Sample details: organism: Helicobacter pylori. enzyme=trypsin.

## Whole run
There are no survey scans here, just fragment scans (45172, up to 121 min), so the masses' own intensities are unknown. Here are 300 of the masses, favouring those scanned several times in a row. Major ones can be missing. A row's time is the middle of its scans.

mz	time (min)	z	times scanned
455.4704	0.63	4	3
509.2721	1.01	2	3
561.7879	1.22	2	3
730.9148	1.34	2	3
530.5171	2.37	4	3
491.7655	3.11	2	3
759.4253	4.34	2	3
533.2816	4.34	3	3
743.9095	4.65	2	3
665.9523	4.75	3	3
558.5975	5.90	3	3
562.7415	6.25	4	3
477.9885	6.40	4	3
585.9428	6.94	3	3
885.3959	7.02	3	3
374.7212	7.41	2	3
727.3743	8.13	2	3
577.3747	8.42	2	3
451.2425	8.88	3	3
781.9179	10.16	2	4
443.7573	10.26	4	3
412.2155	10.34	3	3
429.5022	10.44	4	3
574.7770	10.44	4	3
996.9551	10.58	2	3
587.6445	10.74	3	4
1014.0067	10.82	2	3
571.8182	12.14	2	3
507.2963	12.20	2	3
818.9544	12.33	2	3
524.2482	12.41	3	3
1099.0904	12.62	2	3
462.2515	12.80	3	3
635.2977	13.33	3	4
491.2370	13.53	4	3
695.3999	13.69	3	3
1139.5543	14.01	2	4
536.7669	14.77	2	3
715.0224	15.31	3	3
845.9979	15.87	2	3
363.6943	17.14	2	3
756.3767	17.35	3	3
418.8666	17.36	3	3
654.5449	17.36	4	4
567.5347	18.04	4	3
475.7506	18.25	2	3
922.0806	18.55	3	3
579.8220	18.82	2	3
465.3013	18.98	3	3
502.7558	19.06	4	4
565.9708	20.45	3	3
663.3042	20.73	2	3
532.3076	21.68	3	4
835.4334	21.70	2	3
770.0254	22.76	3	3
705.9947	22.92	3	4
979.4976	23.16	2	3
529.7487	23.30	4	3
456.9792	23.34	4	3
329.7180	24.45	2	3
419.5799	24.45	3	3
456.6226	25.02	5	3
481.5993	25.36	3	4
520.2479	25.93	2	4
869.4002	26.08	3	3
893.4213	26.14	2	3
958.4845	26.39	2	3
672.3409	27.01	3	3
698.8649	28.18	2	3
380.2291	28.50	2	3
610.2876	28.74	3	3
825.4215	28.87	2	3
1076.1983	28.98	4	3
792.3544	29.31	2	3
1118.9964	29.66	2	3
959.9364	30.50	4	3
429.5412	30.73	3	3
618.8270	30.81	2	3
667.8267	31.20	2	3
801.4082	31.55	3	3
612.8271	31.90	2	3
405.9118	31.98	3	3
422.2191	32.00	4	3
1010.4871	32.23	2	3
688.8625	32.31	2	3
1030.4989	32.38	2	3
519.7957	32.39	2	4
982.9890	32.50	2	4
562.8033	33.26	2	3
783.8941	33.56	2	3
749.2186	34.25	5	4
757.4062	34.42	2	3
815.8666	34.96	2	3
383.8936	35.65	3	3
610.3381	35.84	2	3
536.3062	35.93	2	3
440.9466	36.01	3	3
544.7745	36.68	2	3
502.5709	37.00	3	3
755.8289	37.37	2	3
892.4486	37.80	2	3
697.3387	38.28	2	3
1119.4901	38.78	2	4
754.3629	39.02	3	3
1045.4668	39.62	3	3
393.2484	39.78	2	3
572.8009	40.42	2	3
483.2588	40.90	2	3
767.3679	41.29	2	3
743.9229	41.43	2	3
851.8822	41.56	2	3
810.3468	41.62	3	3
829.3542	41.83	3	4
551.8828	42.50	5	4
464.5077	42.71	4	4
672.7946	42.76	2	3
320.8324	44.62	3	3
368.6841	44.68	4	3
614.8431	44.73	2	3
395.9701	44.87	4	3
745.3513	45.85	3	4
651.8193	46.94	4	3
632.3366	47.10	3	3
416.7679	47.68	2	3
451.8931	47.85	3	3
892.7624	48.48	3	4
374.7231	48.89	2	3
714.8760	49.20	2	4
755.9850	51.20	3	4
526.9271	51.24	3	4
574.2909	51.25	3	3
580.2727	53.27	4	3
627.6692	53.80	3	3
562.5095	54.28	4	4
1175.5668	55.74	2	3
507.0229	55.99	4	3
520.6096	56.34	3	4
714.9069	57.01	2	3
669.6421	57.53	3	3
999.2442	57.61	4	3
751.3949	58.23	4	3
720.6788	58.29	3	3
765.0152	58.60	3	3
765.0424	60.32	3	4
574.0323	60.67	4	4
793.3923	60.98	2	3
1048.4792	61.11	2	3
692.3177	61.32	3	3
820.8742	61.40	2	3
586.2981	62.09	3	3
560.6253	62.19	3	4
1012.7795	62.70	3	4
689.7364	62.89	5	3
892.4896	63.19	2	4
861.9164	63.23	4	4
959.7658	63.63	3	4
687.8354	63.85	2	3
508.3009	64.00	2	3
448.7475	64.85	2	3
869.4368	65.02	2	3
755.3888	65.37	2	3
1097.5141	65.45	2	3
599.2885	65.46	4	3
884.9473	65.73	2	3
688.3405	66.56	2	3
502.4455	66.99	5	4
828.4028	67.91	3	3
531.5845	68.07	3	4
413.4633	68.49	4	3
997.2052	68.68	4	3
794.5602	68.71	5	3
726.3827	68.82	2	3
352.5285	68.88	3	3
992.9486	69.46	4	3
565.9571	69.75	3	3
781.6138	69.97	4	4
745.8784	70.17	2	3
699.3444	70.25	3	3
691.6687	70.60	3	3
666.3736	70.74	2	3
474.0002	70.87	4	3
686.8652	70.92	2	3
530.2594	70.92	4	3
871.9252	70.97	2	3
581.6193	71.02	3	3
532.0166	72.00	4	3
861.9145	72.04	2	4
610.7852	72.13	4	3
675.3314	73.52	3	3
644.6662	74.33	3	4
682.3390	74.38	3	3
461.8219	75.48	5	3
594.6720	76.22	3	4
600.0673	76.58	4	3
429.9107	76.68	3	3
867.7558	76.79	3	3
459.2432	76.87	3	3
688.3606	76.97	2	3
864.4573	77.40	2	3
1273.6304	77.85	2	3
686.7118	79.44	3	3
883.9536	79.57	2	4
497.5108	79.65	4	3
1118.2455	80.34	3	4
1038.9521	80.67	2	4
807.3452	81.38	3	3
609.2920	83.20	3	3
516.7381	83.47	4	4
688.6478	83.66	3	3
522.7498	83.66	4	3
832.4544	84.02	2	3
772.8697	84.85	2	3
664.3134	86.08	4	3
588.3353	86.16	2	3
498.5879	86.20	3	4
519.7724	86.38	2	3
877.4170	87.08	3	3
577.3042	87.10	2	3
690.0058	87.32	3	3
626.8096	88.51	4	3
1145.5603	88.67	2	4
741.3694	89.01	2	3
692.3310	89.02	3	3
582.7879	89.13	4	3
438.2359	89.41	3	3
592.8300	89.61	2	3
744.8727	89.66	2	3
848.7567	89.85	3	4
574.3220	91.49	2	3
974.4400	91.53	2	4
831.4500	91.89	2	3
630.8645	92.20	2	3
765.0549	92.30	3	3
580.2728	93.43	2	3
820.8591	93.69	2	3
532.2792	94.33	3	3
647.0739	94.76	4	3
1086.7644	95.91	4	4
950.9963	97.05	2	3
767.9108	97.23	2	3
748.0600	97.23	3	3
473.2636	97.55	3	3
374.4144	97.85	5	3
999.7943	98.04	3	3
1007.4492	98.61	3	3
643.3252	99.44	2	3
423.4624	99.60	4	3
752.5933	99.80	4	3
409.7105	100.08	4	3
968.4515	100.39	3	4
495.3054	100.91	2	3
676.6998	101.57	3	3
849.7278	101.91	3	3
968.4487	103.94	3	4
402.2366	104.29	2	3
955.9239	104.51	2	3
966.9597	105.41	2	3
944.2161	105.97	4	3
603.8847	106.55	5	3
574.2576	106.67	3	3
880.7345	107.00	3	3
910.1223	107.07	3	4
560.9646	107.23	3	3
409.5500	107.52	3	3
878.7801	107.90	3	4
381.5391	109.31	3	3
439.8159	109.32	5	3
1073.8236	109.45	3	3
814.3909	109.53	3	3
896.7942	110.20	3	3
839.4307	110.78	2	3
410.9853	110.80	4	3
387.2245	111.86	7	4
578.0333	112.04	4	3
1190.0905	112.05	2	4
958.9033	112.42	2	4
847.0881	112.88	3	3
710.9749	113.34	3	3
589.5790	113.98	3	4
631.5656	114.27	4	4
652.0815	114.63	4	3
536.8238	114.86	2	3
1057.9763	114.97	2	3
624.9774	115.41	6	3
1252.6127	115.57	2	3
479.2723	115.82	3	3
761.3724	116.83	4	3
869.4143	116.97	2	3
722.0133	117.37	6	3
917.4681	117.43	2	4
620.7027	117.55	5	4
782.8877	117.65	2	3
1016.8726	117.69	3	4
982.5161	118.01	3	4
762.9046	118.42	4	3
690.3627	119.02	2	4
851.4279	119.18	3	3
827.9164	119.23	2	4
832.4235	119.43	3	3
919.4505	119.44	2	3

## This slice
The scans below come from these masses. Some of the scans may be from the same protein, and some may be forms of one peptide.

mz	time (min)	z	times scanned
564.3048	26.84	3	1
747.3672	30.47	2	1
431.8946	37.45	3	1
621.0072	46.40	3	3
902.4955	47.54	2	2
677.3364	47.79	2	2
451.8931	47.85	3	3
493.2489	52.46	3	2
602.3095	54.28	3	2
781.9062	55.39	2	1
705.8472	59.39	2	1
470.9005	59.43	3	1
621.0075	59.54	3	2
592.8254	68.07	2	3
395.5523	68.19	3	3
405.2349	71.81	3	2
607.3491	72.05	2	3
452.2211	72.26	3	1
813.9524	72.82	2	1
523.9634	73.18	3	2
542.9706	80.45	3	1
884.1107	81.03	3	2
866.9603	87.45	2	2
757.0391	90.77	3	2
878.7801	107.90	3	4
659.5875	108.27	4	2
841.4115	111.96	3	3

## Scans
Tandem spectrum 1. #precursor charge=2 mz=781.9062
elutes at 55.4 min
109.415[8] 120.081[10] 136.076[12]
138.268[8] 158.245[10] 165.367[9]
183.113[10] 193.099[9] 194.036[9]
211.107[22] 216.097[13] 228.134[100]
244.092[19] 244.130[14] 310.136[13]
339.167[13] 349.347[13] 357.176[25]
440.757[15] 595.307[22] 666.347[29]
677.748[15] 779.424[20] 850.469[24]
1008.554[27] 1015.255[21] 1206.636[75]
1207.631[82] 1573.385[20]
Top hit: INEPTSAALAYGLDK
Assignment confidence: 99%
Source protein: Chaperone protein DnaK (dnaK, P55994)
Identified fragments:
595.307  y5
666.347  y6
779.424  y7
850.469  y8
1206.636  y12
228.134  b2
357.176  b3
244.130  y2-H2O
211.107  b2-NH3
339.167  b3-H2O
216.097  int(NE-CO)
244.092  int(NE)
136.076  Y immonium
1207.631  y12 M+1

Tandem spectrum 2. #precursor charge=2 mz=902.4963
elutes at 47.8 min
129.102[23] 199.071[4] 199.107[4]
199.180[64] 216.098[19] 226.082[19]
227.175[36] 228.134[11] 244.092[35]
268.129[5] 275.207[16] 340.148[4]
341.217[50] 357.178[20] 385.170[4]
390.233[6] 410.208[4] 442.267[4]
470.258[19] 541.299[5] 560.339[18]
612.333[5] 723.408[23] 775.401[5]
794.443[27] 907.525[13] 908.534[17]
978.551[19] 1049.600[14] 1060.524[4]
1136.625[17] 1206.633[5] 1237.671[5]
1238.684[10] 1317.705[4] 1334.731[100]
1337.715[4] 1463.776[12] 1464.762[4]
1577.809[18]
Top hit: IINEPTSAALAYGLDKK
Assignment confidence: 99%
Source protein: Chaperone protein DnaK (dnaK, P55994)
Identified fragments:
275.207  y2
390.233  y3
560.339  y5
723.408  y6
794.443  y7
907.525  y8
978.551  y9
1049.600  y10
1136.625  y11
1237.671  y12
1334.731  y13
1463.776  y14
1577.809  y15
227.175  b2
341.217  b3
470.258  b4
129.102  y1-H2O
1317.705  y13-NH3
199.180  a2
442.267  a4
199.107  int(PT)
216.098  int(NE-CO)
226.082  int(NE-H2O)
228.134  int(IN)
244.092  int(NE)
357.178  int(INE)
541.299  int(PTSAAL)

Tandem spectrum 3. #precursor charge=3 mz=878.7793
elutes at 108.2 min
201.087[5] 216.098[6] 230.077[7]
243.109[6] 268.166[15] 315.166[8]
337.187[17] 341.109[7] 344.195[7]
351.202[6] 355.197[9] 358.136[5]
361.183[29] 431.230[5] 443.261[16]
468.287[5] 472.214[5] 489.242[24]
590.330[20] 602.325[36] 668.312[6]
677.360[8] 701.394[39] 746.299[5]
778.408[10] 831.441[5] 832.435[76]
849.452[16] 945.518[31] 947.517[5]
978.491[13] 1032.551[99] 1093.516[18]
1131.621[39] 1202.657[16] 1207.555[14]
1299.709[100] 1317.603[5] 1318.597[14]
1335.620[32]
Top hit: KSQVFSTAEDNQPAVSIMVLQGER
Assignment confidence: 99%
Source protein: Chaperone protein DnaK (dnaK, P55994)
Identified fragments:
361.183  y3
489.242  y4
602.325  y5
701.394  y6
351.202  y6 2+
832.435  y7
945.518  y8
1032.551  y9
1131.621  y10
1202.657  y11
1299.709  y12
344.195  b3
443.261  b4
590.330  b5
677.360  b6
778.408  b7
849.452  b8
978.491  b9
1093.516  b10
1207.555  b11
1335.620  b12
668.312  b12 2+
472.214  y4-NH3
831.441  b8-H2O
1317.603  b12-H2O
1318.597  b12-NH3
201.087  int(AE)
216.098  int(SQ)
230.077  int(DN)
243.109  int(NQ)
268.166  int(PAV)
315.166  int(SQV)
355.197  int(PAVS)
358.136  int(DNQ)
431.230  int(VSIM)

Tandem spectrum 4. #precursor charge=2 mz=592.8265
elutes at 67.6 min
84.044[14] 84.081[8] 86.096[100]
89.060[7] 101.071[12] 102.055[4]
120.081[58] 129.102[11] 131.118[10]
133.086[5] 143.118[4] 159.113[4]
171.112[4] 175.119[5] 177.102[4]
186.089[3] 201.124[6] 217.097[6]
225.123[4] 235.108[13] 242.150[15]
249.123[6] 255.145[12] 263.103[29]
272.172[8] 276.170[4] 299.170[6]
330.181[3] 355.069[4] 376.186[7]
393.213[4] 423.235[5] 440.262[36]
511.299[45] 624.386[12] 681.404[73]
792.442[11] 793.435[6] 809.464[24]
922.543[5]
Top hit: FDLQGIAPAPR
Assignment confidence: 99%
Source protein: Chaperone protein DnaK (dnaK, P55994)
Identified fragments:
175.119  y1
272.172  y2
440.262  y4
511.299  y5
624.386  y6
681.404  y7
809.464  y8
922.543  y9
263.103  b2
376.186  b3
255.145  y2-NH3
423.235  y4-NH3
792.442  y8-NH3
235.108  a2
143.118  int(GI-CO)
171.112  int(GI)
186.089  int(QG)
242.150  int(LQ)
299.170  int(LQG)
84.044  Q-NH3 immonium
86.096  L/I immonium
101.071  Q immonium
120.081  F immonium

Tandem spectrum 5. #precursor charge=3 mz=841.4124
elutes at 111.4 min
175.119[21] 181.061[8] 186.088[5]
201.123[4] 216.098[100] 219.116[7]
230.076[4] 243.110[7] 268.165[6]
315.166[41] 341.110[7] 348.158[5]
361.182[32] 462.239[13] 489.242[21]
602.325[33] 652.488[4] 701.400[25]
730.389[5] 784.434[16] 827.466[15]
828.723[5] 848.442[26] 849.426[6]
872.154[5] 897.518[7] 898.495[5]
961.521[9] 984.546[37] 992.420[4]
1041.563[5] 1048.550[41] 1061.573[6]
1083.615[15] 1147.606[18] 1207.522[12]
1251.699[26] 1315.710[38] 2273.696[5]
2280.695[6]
Compared with scan 3, this peptide measures about 112.10 Da lighter. Recurring here: scan 3's y3, y4, y5 and y6.
Top hit: SQVFSTAEDNQPAVSIM[Oxidation]VLQGER
Assignment confidence: 99%
Source protein: Chaperone protein DnaK (dnaK, P55994)
Identified fragments:
175.119  y1
361.182  y3
489.242  y4
602.325  y5
701.400  y6
848.442  y7
961.521  y8
1048.550  y9
1147.606  y10
1315.710  y12
216.098  b2
315.166  b3
462.239  b4
1207.522  b11
784.434  y7-CH4SO
897.518  y8-CH4SO
984.546  y9-CH4SO
1083.615  y10-CH4SO
1251.699  y12-CH4SO
186.088  int(QG)
201.123  int(SI)
230.076  int(DN)
243.110  int(NQ)
268.165  int(PAV)
348.158  int(SIM[Oxidation])

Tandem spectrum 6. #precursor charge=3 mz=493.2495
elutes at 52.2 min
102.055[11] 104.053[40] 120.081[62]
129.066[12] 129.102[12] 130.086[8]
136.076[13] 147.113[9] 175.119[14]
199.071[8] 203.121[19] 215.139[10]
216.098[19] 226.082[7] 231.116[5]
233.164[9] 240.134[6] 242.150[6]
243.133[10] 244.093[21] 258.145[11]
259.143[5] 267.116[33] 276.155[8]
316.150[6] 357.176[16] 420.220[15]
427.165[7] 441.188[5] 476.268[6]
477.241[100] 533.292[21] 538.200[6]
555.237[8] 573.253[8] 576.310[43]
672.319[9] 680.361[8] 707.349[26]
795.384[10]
Top hit: NEISEVVMVGGSTR
Assignment confidence: 99%
Source protein: Chaperone protein DnaK (dnaK, P55994)
Identified fragments:
175.119  y1
420.220  y4
477.241  y5
576.310  y6
707.349  y7
244.093  b2
357.176  b3
573.253  b5
672.319  b6
259.143  y2-NH3
226.082  b2-H2O
555.237  b5-H2O
216.098  a2
203.121  int(VM-CO)
215.139  int(EI-CO)
231.116  int(VM)
243.133  int(EI)
316.150  int(SEV)
102.055  E immonium
104.053  M immonium

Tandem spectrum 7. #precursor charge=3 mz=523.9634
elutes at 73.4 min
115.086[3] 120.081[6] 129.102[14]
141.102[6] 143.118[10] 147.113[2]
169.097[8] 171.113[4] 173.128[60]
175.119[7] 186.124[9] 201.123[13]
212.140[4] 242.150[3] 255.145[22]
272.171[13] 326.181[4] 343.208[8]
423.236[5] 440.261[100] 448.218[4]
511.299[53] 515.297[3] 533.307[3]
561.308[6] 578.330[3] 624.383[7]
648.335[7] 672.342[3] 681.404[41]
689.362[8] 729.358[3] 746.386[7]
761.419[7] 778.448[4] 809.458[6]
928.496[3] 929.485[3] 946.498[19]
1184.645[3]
Relative to scan 4, this peptide measures about 385.23 Da heavier. The peaks in common include that scan's y1, y2, y4, y5, y6, y7 and y8. Moved by the same mass: scan 4's b2 to 648.335 (b6 here), b3 to 761.419 (b7 here).
Top hit: SLGKFDLQGIAPAPR
Assignment confidence: 99%
Source protein: Chaperone protein DnaK (dnaK, P55994)
Identified fragments:
175.119  y1
272.171  y2
343.208  y3
440.261  y4
511.299  y5
624.383  y6
681.404  y7
809.458  y8
1184.645  y11
201.123  b2
533.307  b5
648.335  b6
761.419  b7
946.498  b9
255.145  y2-NH3
326.181  y3-NH3
423.236  y4-NH3
515.297  b5-H2O
928.496  b9-H2O
173.128  a2
141.102  int(AP-CO)
143.118  int(LG-CO)
169.097  int(AP)
171.113  int(LG)
186.124  int(GK)
242.150  int(LQ)
448.218  int(GKFD)
120.081  F immonium

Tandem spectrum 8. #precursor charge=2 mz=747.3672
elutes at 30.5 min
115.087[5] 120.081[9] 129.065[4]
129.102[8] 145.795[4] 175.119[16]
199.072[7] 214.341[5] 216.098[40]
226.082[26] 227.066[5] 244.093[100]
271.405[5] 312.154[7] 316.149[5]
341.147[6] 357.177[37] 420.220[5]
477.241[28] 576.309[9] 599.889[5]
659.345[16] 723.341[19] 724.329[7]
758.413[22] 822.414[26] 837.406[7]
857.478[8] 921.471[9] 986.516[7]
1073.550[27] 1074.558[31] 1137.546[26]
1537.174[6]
Relative to scan 6, the neutral mass is about 15.99 Da heavier. Recurring here: that scan's b2, b3, y1, y4, y5 and y6. Moved by the same mass: that scan's y7 to 723.341.
Top hit: NEISEVVM[Oxidation]VGGSTR
Assignment confidence: 99%
Source protein: Chaperone protein DnaK (dnaK, P55994)
Identified fragments:
175.119  y1
420.220  y4
477.241  y5
576.309  y6
723.341  y7
822.414  y8
244.093  b2
357.177  b3
659.345  y7-CH4SO
758.413  y8-CH4SO
857.478  y9-CH4SO
226.082  b2-H2O
227.066  b2-NH3
216.098  a2
316.149  int(SEV)

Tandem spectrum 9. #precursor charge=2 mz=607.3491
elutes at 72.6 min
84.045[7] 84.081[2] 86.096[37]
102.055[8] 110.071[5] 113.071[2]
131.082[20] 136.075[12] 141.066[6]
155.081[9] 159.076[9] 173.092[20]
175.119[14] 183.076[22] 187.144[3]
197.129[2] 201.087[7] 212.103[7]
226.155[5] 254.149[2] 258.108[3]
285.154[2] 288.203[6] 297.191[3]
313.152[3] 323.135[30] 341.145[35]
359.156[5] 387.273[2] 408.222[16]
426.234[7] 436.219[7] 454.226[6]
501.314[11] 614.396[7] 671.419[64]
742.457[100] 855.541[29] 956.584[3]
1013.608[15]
Top hit: EAGTIAGLNVLR
Assignment confidence: 99%
Source protein: Chaperone protein DnaK (dnaK, P55994)
Identified fragments:
175.119  y1
288.203  y2
387.273  y3
501.314  y4
614.396  y5
671.419  y6
742.457  y7
855.541  y8
956.584  y9
1013.608  y10
201.087  b2
258.108  b3
359.156  b4
183.076  b2-H2O
341.145  b4-H2O
454.226  b5-H2O
102.055  a1
173.092  a2
131.082  int(GT-CO)
141.066  int(GT-H2O)
159.076  int(GT)
285.154  int(GLN)
84.045  E-H2O immonium
86.096  L/I immonium

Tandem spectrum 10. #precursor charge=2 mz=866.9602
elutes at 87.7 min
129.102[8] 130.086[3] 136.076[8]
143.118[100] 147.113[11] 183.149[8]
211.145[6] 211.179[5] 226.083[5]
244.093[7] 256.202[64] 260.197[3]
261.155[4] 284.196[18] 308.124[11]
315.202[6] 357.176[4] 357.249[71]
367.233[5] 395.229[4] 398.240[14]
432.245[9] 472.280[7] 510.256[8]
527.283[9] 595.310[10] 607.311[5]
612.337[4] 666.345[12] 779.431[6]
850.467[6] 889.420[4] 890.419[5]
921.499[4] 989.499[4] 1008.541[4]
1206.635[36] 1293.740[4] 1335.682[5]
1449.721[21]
Against scan 1, the neutral mass is about 170.11 Da heavier. Recurring here: that scan's y5, y6, y7, y8 and y12. Moved by the same mass: that scan's b2 to 398.240 (b3 here), b3 to 527.283 (b4 here).
Top hit: [Carbamidomethyl]-IINEPTSAALAYGLDK
Assignment confidence: 60%
Source protein: Chaperone protein DnaK (dnaK, P55994), if the peptide is right
Identified fragments:
147.113  y1
432.245  y4
595.310  y5
666.345  y6
779.431  y7
850.467  y8
921.499  y9
1008.541  y10
1206.635  y12
1335.682  y13
1449.721  y14
284.196  b2
398.240  b3
527.283  b4
129.102  y1-H2O
130.086  y1-NH3
510.256  b4-NH3
607.311  b5-NH3
143.118  a1
256.202  a2
226.083  int(NE-H2O)
244.093  int(NE)
357.176  int(INE)
136.076  Y immonium

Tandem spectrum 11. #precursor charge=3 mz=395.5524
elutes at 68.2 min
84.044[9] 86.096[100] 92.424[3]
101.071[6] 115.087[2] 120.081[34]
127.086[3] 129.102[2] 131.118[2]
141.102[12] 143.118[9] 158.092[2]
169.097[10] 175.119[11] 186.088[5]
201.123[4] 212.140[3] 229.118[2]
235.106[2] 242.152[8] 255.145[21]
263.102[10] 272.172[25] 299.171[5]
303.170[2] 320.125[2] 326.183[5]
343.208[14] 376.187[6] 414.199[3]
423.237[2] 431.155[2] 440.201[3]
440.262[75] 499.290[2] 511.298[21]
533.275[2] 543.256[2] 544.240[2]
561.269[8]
Same neutral mass as scan 4, in a different charge state. The peaks in common include scan 4's b2, b3, y1, y2, y4 and y5.
Top hit: FDLQGIAPAPR
Assignment confidence: 99%
Source protein: Chaperone protein DnaK (dnaK, P55994)
Identified fragments:
175.119  y1
272.172  y2
343.208  y3
440.262  y4
511.298  y5
263.102  b2
376.187  b3
561.269  b5
158.092  y1-NH3
255.145  y2-NH3
326.183  y3-NH3
423.237  y4-NH3
543.256  b5-H2O
544.240  b5-NH3
235.106  a2
533.275  a5
141.102  int(AP-CO)
169.097  int(AP)
186.088  int(QG)
201.123  int(DL-CO)
229.118  int(DL)
242.152  int(LQ)
299.171  int(LQG)
414.199  int(DLQG)
84.044  Q-NH3 immonium
86.096  L/I immonium
101.071  Q immonium
120.081  F immonium

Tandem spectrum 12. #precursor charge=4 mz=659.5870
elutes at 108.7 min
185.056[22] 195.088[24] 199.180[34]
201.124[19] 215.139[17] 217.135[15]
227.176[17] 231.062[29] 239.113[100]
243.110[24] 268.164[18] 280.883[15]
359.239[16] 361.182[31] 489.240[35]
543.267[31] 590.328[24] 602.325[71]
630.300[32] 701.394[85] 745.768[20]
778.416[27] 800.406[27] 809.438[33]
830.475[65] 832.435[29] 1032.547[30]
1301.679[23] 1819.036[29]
Top hit: KSQVFSTAEDNQPAVSIMVLQGER via the M+1 peak
Assignment confidence: 90%
Source protein: Chaperone protein DnaK (dnaK, P55994)
Identified fragments:
361.182  y3
489.240  y4
602.325  y5
701.394  y6
832.435  y7
1032.547  y9
590.328  b5
778.416  b7
268.164  int(PAV)

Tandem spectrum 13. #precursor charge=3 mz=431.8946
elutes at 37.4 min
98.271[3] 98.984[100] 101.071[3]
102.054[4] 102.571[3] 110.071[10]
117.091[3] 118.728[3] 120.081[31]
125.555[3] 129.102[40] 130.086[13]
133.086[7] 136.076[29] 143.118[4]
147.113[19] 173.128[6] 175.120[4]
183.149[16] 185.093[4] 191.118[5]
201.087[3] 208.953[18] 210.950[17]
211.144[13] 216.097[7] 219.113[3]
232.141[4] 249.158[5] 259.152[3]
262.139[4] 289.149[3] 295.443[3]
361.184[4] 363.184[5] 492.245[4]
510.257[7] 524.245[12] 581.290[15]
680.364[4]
Top hit: NTTPSIVAFTDK
Assignment confidence: 99%
Source protein: Chaperone protein DnaK (dnaK, P55994)
Identified fragments:
147.113  y1
262.139  y2
363.184  y3
510.257  y4
581.290  y5
680.364  y6
216.097  b2
129.102  y1-H2O
130.086  y1-NH3
492.245  y4-H2O
289.149  a3
120.081  F immonium

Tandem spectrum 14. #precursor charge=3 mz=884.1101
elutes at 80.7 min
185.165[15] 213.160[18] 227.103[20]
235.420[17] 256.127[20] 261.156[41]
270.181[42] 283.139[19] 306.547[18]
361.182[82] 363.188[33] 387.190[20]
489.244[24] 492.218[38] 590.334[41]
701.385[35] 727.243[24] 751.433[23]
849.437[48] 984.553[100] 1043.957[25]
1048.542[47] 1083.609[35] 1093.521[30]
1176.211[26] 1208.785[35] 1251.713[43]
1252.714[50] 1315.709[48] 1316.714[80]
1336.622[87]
Compared with scan 3, the neutral mass is about 15.99 Da heavier. Shared peaks include scan 3's b5, b8, b10, y3, y4 and y6. Moved by the same mass: that scan's y9 to 1048.542, y12 to 1315.709.
Top hit: KSQVFSTAEDNQPAVSIM[Oxidation]VLQGER
Assignment confidence: 90%
Source protein: Chaperone protein DnaK (dnaK, P55994)
Identified fragments:
361.182  y3
489.244  y4
701.385  y6
1048.542  y9
1315.709  y12
590.334  b5
849.437  b8
1093.521  b10
984.553  y9-CH4SO
1083.609  y10-CH4SO
1251.713  y12-CH4SO
1252.714  y12-CH4SO M+1

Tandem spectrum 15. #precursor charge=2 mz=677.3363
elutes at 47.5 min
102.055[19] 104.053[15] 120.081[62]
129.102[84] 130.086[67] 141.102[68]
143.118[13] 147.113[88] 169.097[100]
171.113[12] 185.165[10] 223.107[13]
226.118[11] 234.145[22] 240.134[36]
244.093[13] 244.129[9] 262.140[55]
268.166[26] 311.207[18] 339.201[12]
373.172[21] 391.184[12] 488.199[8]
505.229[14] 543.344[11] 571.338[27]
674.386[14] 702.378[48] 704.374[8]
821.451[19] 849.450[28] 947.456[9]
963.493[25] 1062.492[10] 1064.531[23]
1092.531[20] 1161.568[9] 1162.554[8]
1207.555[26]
Top hit: RIMGLMFNEDK
Assignment confidence: 99%
Source protein: Chaperone protein DnaK (dnaK, P55994)
Identified fragments:
147.113  y1
262.140  y2
391.184  y3
505.229  y4
571.338  b5
702.378  b6
849.450  b7
963.493  b8
1092.531  b9
1207.555  b10
129.102  y1-H2O
130.086  y1-NH3
244.129  y2-H2O
373.172  y3-H2O
488.199  y4-NH3
543.344  a5
674.386  a6
821.451  a7
1064.531  a9
143.118  int(GL-CO)
171.113  int(GL)
244.093  int(NE)
102.055  E immonium
104.053  M immonium
120.081  F immonium

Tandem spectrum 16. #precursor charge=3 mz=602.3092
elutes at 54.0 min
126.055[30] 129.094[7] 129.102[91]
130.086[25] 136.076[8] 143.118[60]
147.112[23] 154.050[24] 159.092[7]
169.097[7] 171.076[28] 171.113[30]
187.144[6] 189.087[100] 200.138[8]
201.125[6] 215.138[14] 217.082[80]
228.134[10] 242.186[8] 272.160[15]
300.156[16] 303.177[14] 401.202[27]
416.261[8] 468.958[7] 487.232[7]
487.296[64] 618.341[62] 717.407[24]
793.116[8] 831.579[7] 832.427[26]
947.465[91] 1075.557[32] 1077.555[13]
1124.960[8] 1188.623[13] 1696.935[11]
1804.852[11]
Top hit: SETGIEIKN[Deamidated]DVMALQR
Assignment confidence: 99%
Source protein: Chaperone protein DnaK (dnaK, P55994)
Identified fragments:
303.177  y2
416.261  y3
487.296  y4
618.341  y5
717.407  y6
832.427  y7
947.465  y8
1075.557  y9
1188.623  y10
217.082  b2
189.087  a2
143.118  int(GI-CO)
171.113  int(GI)
242.186  int(IK)
272.160  int(TGI)
300.156  int(GIE)
401.202  int(ETGI)

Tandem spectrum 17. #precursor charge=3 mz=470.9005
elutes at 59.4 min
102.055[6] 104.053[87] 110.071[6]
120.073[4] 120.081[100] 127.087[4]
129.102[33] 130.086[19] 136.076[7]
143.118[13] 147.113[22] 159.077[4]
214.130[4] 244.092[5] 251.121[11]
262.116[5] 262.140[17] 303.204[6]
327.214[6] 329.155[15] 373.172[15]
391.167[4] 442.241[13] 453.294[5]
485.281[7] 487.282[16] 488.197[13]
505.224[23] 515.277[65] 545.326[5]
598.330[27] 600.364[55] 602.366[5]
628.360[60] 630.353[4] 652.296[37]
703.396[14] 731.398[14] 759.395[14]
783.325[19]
Against scan 15, the neutral mass is about 57.02 Da heavier. Shared peaks include that scan's y1, y2 and y4. Moved by the same mass: scan 15's b5 to 628.360, b6 to 759.395.
Top hit: [Carbamidomethyl]-RIMGLMFNEDK
Assignment confidence: 85%
Source protein: Chaperone protein DnaK (dnaK, P55994)
Identified fragments:
147.113  y1
262.140  y2
505.224  y4
652.296  y5
214.130  b1
327.214  b2
515.277  b4
628.360  b5
759.395  b6
129.102  y1-H2O
130.086  y1-NH3
373.172  y3-H2O
488.197  y4-NH3
487.282  a4
600.364  a5
244.092  int(NE)
262.116  int(FN)
102.055  E immonium
104.053  M immonium
120.081  F immonium

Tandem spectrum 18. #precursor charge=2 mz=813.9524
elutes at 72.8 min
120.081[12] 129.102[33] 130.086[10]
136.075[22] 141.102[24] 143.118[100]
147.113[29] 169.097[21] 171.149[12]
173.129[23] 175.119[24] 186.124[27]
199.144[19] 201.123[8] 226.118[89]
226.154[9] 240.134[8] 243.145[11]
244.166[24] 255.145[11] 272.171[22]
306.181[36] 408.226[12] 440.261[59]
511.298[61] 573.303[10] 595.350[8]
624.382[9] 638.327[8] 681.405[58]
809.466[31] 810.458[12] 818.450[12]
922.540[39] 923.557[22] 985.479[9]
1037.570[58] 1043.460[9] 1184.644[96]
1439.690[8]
Compared with scan 7, this peptide measures about 57.02 Da heavier. Shared peaks include that scan's y1, y2, y4, y5, y6, y7, y8 and y11. Moved by the same mass: scan 7's b7 to 818.450.
Top hit: [Carbamidomethyl]-SLGKFDLQGIAPAPR
Assignment confidence: 55%
Also possible: SLGK[Carbamidomethyl]FDLQGIAPAPR, 20%
Source protein: Chaperone protein DnaK (dnaK, P55994), if the peptide is right
Identified fragments for the first candidate:
175.119  y1
272.171  y2
440.261  y4
511.298  y5
624.382  y6
681.405  y7
809.466  y8
922.540  y9
1037.570  y10
1184.644  y11
818.450  b7
255.145  y2-NH3
240.134  b2-H2O
573.303  b5-NH3
141.102  int(AP-CO)
169.097  int(AP)
186.124  int(GK)
120.081  F immonium

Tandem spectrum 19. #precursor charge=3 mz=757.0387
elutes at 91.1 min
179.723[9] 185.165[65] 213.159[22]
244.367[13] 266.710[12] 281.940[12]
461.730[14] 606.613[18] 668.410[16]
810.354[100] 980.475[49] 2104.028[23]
Top hit: VIGIDLGTTNSAM[Oxidation]AVYEGNEAK
Assignment confidence: 60%
Source protein: Chaperone protein DnaK (dnaK, P55994), if the peptide is right
Identified fragments:
810.354  y7
980.475  y9
213.159  b2
668.410  b7
185.165  a2

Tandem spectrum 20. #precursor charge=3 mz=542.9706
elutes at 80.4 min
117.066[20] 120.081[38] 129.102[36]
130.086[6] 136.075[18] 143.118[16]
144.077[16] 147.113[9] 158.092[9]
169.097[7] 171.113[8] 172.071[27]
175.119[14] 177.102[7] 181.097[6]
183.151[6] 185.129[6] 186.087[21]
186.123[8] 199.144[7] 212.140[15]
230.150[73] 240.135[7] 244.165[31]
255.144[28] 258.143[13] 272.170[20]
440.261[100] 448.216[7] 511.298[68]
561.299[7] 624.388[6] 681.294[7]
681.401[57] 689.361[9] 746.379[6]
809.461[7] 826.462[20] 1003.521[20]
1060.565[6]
Against scan 7, this peptide measures about 57.02 Da heavier. The peaks in common include scan 7's y1, y2, y4, y5, y6, y7 and y8. Shifted by that mass: that scan's b2 to 258.143, b9 to 1003.521.
Top hit: [Carbamidomethyl]-SLGKFDLQGIAPAPR
Assignment confidence: 70%
Source protein: Chaperone protein DnaK (dnaK, P55994), if the peptide is right
Identified fragments:
175.119  y1
272.170  y2
440.261  y4
511.298  y5
624.388  y6
681.401  y7
809.461  y8
258.143  b2
1003.521  b9
158.092  y1-NH3
255.144  y2-NH3
240.135  b2-H2O
117.066  a1
230.150  a2
143.118  int(LG-CO)
169.097  int(AP)
171.113  int(LG)
185.129  int(IA)
186.087  int(QG)
186.123  int(GK)
448.216  int(GKFD)
120.081  F immonium

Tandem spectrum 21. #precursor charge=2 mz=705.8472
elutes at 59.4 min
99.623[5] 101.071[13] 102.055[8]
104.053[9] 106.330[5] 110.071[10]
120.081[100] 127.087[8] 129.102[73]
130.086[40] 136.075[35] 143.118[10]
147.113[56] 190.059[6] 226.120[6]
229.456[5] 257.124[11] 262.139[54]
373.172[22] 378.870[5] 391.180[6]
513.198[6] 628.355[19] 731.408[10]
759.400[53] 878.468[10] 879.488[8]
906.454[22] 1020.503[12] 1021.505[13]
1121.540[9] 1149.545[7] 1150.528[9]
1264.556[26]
Top hit: [Carbamidomethyl]-RIMGLMFNEDK
Assignment confidence: 40%
Also possible: RIM[Carbamidomethyl]GLMFNEDK, 20%
Source protein: Chaperone protein DnaK (dnaK, P55994), if the peptide is right
Identified fragments for the first candidate:
147.113  y1
262.139  y2
391.180  y3
628.355  b5
759.400  b6
906.454  b7
1020.503  b8
1149.545  b9
1264.556  b10
129.102  y1-H2O
130.086  y1-NH3
373.172  y3-H2O
878.468  a7
102.055  E immonium
104.053  M immonium
120.081  F immonium
1021.505  b8 M+1

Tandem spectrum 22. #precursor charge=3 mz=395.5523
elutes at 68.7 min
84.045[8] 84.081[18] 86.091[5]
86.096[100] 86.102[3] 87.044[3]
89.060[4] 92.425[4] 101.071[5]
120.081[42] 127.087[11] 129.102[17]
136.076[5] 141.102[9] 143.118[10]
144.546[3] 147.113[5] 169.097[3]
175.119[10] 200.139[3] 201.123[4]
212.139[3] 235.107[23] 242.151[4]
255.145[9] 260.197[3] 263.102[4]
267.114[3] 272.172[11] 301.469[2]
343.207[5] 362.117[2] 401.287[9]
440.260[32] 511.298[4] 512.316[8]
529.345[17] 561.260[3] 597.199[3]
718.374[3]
The same precursor as scan 11. Shared peaks include scan 11's b2, b5, y1, y2, y3, y4 and y5.
Top hit: FDLQGIAPAPR
Assignment confidence: 99%
Source protein: Chaperone protein DnaK (dnaK, P55994)
Identified fragments:
175.119  y1
272.172  y2
343.207  y3
440.260  y4
511.298  y5
263.102  b2
561.260  b5
255.145  y2-NH3
235.107  a2
141.102  int(AP-CO)
169.097  int(AP)
242.151  int(LQ)
84.045  Q-NH3 immonium
86.096  L/I immonium
101.071  Q immonium
120.081  F immonium

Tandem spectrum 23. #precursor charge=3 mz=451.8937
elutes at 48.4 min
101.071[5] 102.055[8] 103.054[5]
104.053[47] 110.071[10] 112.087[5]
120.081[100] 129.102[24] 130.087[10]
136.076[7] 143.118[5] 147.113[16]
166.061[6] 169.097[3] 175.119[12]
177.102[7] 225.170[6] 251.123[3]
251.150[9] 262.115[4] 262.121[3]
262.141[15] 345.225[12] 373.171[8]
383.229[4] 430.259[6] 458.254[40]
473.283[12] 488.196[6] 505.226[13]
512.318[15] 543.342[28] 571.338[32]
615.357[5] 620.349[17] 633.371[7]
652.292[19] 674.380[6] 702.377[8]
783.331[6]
Same neutral mass as scan 15, at another charge. Shared peaks include that scan's b5, b6, y1, y2 and y4.
Top hit: RIMGLMFNEDK
Assignment confidence: 99%
Source protein: Chaperone protein DnaK (dnaK, P55994)
Identified fragments:
147.113  y1
262.141  y2
505.226  y4
652.292  y5
783.331  y6
458.254  b4
571.338  b5
702.377  b6
129.102  y1-H2O
130.087  y1-NH3
373.171  y3-H2O
488.196  y4-NH3
430.259  a4
543.342  a5
674.380  a6
102.055  E immonium
104.053  M immonium
112.087  R-NH3 immonium
120.081  F immonium

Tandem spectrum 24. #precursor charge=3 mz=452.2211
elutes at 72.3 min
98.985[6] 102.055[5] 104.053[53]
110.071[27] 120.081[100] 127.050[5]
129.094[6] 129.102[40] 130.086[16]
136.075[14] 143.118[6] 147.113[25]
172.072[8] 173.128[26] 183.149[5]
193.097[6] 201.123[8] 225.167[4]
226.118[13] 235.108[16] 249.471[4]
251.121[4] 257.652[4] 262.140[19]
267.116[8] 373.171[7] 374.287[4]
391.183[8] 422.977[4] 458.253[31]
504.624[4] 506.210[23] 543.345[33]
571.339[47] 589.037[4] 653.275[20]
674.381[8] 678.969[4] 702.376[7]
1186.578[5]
Top hit: RIMGLMFDEDK
Assignment confidence: 99%
Source protein: Chaperone protein DnaK (dnaK, P55994) (or a close relative)
Identified fragments:
147.113  y1
262.140  y2
391.183  y3
506.210  y4
653.275  y5
201.123  b3 2+
458.253  b4
571.339  b5
702.376  b6
129.102  y1-H2O
130.086  y1-NH3
373.171  y3-H2O
543.345  a5
674.381  a6
102.055  E immonium
104.053  M immonium
120.081  F immonium

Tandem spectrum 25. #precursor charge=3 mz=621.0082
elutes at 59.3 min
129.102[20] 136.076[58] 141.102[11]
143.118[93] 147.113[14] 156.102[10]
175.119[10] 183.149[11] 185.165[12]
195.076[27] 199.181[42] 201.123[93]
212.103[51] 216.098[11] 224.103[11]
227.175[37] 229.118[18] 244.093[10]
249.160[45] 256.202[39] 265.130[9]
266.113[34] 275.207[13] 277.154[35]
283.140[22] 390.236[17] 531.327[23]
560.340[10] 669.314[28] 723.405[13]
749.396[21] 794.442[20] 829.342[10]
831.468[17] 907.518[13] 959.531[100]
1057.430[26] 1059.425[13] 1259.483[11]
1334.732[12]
Top hit: IINE[Carbamidomethyl]PTSAALAYGLDKK
Assignment confidence: 45%
Also possible: [Carbamidomethyl]-IINEPTSAALAYGLDKK, 15%
Source protein: Chaperone protein DnaK (dnaK, P55994), if the peptide is right
Identified fragments for the first candidate:
147.113  y1
275.207  y2
390.236  y3
560.340  y5
723.405  y6
794.442  y7
907.518  y8
1334.732  y13
227.175  b2
129.102  y1-H2O
199.181  a2
136.076  Y immonium

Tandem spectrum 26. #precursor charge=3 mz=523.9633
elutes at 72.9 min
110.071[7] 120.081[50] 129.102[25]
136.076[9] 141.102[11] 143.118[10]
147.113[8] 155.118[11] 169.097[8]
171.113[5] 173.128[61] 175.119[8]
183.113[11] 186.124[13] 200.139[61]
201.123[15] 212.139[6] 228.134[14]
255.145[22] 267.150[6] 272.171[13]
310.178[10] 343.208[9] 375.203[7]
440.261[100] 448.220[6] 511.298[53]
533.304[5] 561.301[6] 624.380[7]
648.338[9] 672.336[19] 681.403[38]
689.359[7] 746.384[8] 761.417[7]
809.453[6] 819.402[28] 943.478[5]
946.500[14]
The same precursor as scan 7. The peaks in common include that scan's b9, y1, y2, y3, y4, y5, y6 and y7.
Top hit: SLGKFDLQGIAPAPR
Assignment confidence: 99%
Source protein: Chaperone protein DnaK (dnaK, P55994)
Identified fragments:
175.119  y1
272.171  y2
343.208  y3
440.261  y4
511.298  y5
624.380  y6
681.403  y7
201.123  b2
533.304  b5
648.338  b6
761.417  b7
946.500  b9
255.145  y2-NH3
183.113  b2-H2O
173.128  a2
141.102  int(AP-CO)
143.118  int(LG-CO)
169.097  int(AP)
171.113  int(LG)
186.124  int(GK)
448.220  int(GKFD)
120.081  F immonium

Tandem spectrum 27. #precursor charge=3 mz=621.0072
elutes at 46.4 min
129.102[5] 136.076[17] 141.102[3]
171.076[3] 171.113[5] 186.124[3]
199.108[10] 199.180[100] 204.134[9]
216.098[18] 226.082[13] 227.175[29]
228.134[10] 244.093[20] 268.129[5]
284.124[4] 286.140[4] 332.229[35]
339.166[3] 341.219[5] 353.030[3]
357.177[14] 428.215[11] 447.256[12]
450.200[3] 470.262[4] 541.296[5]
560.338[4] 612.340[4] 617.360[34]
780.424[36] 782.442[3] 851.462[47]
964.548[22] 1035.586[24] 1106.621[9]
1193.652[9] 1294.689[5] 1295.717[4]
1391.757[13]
Relative to scan 2, this peptide measures about 57.02 Da heavier. Shared peaks include scan 2's b2, b3 and b4. Moved by the same mass: that scan's y2 to 332.229, y3 to 447.256, y5 to 617.360, y6 to 780.424, y7 to 851.462.
Top hit: IINEPTSAALAYGLDKK[Carbamidomethyl]
Assignment confidence: 50%
Also possible: IINEPTSAALAYGLDK[Carbamidomethyl]K, 20%
Source protein: Chaperone protein DnaK (dnaK, P55994), if the peptide is right
Identified fragments for the first candidate:
204.134  y1
332.229  y2
447.256  y3
560.338  y4
617.360  y5
780.424  y6
851.462  y7
964.548  y8
1035.586  y9
1106.621  y10
1193.652  y11
1294.689  y12
1391.757  y13
227.175  b2
341.219  b3
470.262  b4
186.124  y1-H2O
199.180  a2
171.113  int(GL)
199.108  int(PT)
216.098  int(NE-CO)
226.082  int(NE-H2O)
228.134  int(IN)
244.093  int(NE)
268.129  int(PTS-H2O)
286.140  int(PTS)
339.166  int(INE-H2O)
357.177  int(INE)
428.215  int(PTSAA)
541.296  int(PTSAAL)
136.076  Y immonium

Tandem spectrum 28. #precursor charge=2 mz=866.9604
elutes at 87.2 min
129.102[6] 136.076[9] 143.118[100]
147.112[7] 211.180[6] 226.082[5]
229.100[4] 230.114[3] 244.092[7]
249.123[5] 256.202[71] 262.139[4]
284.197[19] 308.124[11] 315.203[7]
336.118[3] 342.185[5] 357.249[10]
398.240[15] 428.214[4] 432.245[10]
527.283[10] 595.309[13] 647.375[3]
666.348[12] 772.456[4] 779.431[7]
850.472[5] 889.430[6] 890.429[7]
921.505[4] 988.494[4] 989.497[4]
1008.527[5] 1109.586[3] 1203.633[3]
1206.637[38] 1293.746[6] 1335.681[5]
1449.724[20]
Relative to scan 1, the neutral mass is about 170.11 Da heavier. The peaks in common include that scan's y5, y6, y7, y8 and y12. Shifted by that mass: that scan's b2 to 398.240 (b3 here), b3 to 527.283 (b4 here).
Top hit: [Carbamidomethyl]-IINEPTSAALAYGLDK
Assignment confidence: 65%
Source protein: Chaperone protein DnaK (dnaK, P55994), if the peptide is right
Identified fragments:
147.112  y1
262.139  y2
432.245  y4
595.309  y5
666.348  y6
779.431  y7
850.472  y8
921.505  y9
1109.586  y11
1206.637  y12
1335.681  y13
1449.724  y14
284.197  b2
398.240  b3
527.283  b4
129.102  y1-H2O
143.118  a1
256.202  a2
226.082  int(NE-H2O)
230.114  int(SAA)
244.092  int(NE)
428.214  int(PTSAA)
136.076  Y immonium

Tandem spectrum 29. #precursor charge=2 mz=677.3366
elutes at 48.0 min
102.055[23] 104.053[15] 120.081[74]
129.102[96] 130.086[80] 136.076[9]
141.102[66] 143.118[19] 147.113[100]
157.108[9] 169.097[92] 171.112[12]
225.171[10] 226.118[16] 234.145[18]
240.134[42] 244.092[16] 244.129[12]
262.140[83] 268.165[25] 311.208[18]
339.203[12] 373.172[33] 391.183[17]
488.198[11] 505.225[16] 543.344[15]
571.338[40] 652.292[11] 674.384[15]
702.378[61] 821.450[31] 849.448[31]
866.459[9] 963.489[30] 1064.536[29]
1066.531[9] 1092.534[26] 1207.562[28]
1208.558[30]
Same precursor as scan 15. Recurring here: scan 15's b7, b8, b9, b10, y1, y2, y3 and y4.
Top hit: RIMGLMFNEDK
Assignment confidence: 99%
Source protein: Chaperone protein DnaK (dnaK, P55994)
Identified fragments:
147.113  y1
262.140  y2
391.183  y3
505.225  y4
652.292  y5
571.338  b5
702.378  b6
849.448  b7
963.489  b8
1092.534  b9
1207.562  b10
129.102  y1-H2O
130.086  y1-NH3
244.129  y2-H2O
373.172  y3-H2O
488.198  y4-NH3
543.344  a5
674.384  a6
821.450  a7
1064.536  a9
143.118  int(GL-CO)
171.112  int(GL)
244.092  int(NE)
102.055  E immonium
104.053  M immonium
120.081  F immonium
1208.558  b10 M+1

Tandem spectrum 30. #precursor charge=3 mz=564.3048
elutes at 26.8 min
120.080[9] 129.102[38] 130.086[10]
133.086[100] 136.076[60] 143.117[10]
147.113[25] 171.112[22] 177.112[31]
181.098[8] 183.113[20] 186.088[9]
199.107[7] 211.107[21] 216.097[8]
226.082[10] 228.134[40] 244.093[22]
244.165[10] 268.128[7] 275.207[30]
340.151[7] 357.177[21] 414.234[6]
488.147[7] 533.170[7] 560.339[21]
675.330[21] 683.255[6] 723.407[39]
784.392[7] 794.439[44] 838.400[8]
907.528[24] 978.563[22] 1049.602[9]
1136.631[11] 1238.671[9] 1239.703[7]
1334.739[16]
Against scan 2, the neutral mass is about 113.09 Da lighter. The peaks in common include that scan's y5, y6, y7, y8, y9, y10, y11 and y13. Shifted by that mass: that scan's b3 to 228.134 (b2 here), b4 to 357.177 (b3 here).
Top hit: INEPTSAALAYGLDKK
Assignment confidence: 99%
Source protein: Chaperone protein DnaK (dnaK, P55994)
Identified fragments:
147.113  y1
275.207  y2
560.339  y5
723.407  y6
794.439  y7
907.528  y8
978.563  y9
1049.602  y10
1136.631  y11
1334.739  y13
228.134  b2
357.177  b3
784.392  b8
129.102  y1-H2O
130.086  y1-NH3
211.107  b2-NH3
340.151  b3-NH3
143.117  int(GL-CO)
171.112  int(GL)
181.098  int(PT-H2O)
199.107  int(PT)
216.097  int(NE-CO)
226.082  int(NE-H2O)
244.093  int(NE)
414.234  int(GLDK)
136.076  Y immonium

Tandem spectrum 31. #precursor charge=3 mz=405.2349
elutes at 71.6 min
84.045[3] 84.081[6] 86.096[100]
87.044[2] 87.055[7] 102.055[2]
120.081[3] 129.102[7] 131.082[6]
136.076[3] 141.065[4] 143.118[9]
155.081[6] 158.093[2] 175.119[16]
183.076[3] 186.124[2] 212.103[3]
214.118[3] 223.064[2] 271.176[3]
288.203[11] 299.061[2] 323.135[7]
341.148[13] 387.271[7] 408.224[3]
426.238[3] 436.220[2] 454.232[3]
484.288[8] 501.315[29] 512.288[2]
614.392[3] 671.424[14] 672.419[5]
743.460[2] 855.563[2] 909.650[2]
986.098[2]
Same neutral mass as scan 9, at another charge. Recurring here: scan 9's y1, y2, y3, y4, y5 and y6.
Top hit: EAGTIAGLNVLR
Assignment confidence: 99%
Source protein: Chaperone protein DnaK (dnaK, P55994)
Identified fragments:
175.119  y1
288.203  y2
387.271  y3
501.315  y4
614.392  y5
671.424  y6
158.093  y1-NH3
271.176  y2-NH3
484.288  y4-NH3
183.076  b2-H2O
341.148  b4-H2O
454.232  b5-H2O
102.055  a1
186.124  int(NV-CO)
214.118  int(NV)
84.045  E-H2O immonium
86.096  L/I immonium
87.055  N immonium

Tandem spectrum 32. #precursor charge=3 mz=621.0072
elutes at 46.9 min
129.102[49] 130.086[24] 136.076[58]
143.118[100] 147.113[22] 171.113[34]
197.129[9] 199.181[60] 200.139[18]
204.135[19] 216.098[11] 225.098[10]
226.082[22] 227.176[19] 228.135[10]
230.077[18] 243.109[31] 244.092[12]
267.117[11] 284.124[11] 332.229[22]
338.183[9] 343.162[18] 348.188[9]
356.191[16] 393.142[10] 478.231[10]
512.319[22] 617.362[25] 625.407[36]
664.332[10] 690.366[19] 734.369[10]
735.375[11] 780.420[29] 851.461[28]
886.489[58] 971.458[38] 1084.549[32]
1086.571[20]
Top hit: IINEPTSAALAYGLDK[Carbamidomethyl]K
Assignment confidence: 40%
Source protein: Chaperone protein DnaK (dnaK, P55994), if the peptide is right
Identified fragments:
147.113  y1
332.229  y2
617.362  y5
780.420  y6
851.461  y7
227.176  b2
129.102  y1-H2O
130.086  y1-NH3
199.181  a2
136.076  Y immonium

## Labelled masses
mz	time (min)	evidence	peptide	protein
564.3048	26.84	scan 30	INEPTSAALAYGLDKK	dnaK
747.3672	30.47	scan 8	NEISEVVM[Oxidation]VGGSTR	dnaK
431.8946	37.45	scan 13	NTTPSIVAFTDK	dnaK
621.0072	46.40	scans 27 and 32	IINEPTSAALAYGLDKK[Carbamidomethyl] (uncertain)	dnaK, if the peptide is right
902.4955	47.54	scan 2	IINEPTSAALAYGLDKK	dnaK
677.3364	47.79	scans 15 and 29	RIMGLMFNEDK	dnaK
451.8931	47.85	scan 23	RIMGLMFNEDK	dnaK
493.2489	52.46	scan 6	NEISEVVMVGGSTR	dnaK
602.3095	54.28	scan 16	SETGIEIKN[Deamidated]DVMALQR	dnaK
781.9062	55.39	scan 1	INEPTSAALAYGLDK	dnaK
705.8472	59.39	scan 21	[Carbamidomethyl]-RIMGLMFNEDK (only a guess)	dnaK, if the peptide is right
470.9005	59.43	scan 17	[Carbamidomethyl]-RIMGLMFNEDK	dnaK
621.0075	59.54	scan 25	IINE[Carbamidomethyl]PTSAALAYGLDKK (only a guess)	dnaK, if the peptide is right
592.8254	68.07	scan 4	FDLQGIAPAPR	dnaK
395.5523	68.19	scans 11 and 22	FDLQGIAPAPR	dnaK
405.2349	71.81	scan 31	EAGTIAGLNVLR	dnaK
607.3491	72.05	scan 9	EAGTIAGLNVLR	dnaK
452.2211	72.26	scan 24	RIMGLMFDEDK	dnaK (or a close relative)
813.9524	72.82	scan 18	[Carbamidomethyl]-SLGKFDLQGIAPAPR (uncertain)	dnaK, if the peptide is right
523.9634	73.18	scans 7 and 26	SLGKFDLQGIAPAPR	dnaK
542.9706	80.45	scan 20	[Carbamidomethyl]-SLGKFDLQGIAPAPR (uncertain)	dnaK, if the peptide is right
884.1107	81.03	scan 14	KSQVFSTAEDNQPAVSIM[Oxidation]VLQGER	dnaK
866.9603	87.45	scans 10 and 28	[Carbamidomethyl]-IINEPTSAALAYGLDK (uncertain)	dnaK, if the peptide is right
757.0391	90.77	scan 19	VIGIDLGTTNSAM[Oxidation]AVYEGNEAK (uncertain)	dnaK, if the peptide is right
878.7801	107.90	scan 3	KSQVFSTAEDNQPAVSIMVLQGER	dnaK
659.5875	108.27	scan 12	KSQVFSTAEDNQPAVSIMVLQGER via the M+1 peak	dnaK
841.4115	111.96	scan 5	SQVFSTAEDNQPAVSIM[Oxidation]VLQGER	dnaK

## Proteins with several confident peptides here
- Scans 1, 2, 3, 4, 5, 6, 7, 8, 9, 11, 12, 13, 14, 15, 16, 17, 22, 23, 24, 26, 29, 30 and 31: 13 peptides of Chaperone protein DnaK (dnaK, P55994). These scans cover residues 34-45, 71-81, 155-183, 240-255, 326-339, 416-439 and 447-461 of its 620 residues. 1 of the peptides could also come from a close relative. Scans 10, 18, 19, 20, 21, 25, 27, 28 and 32 may belong here too.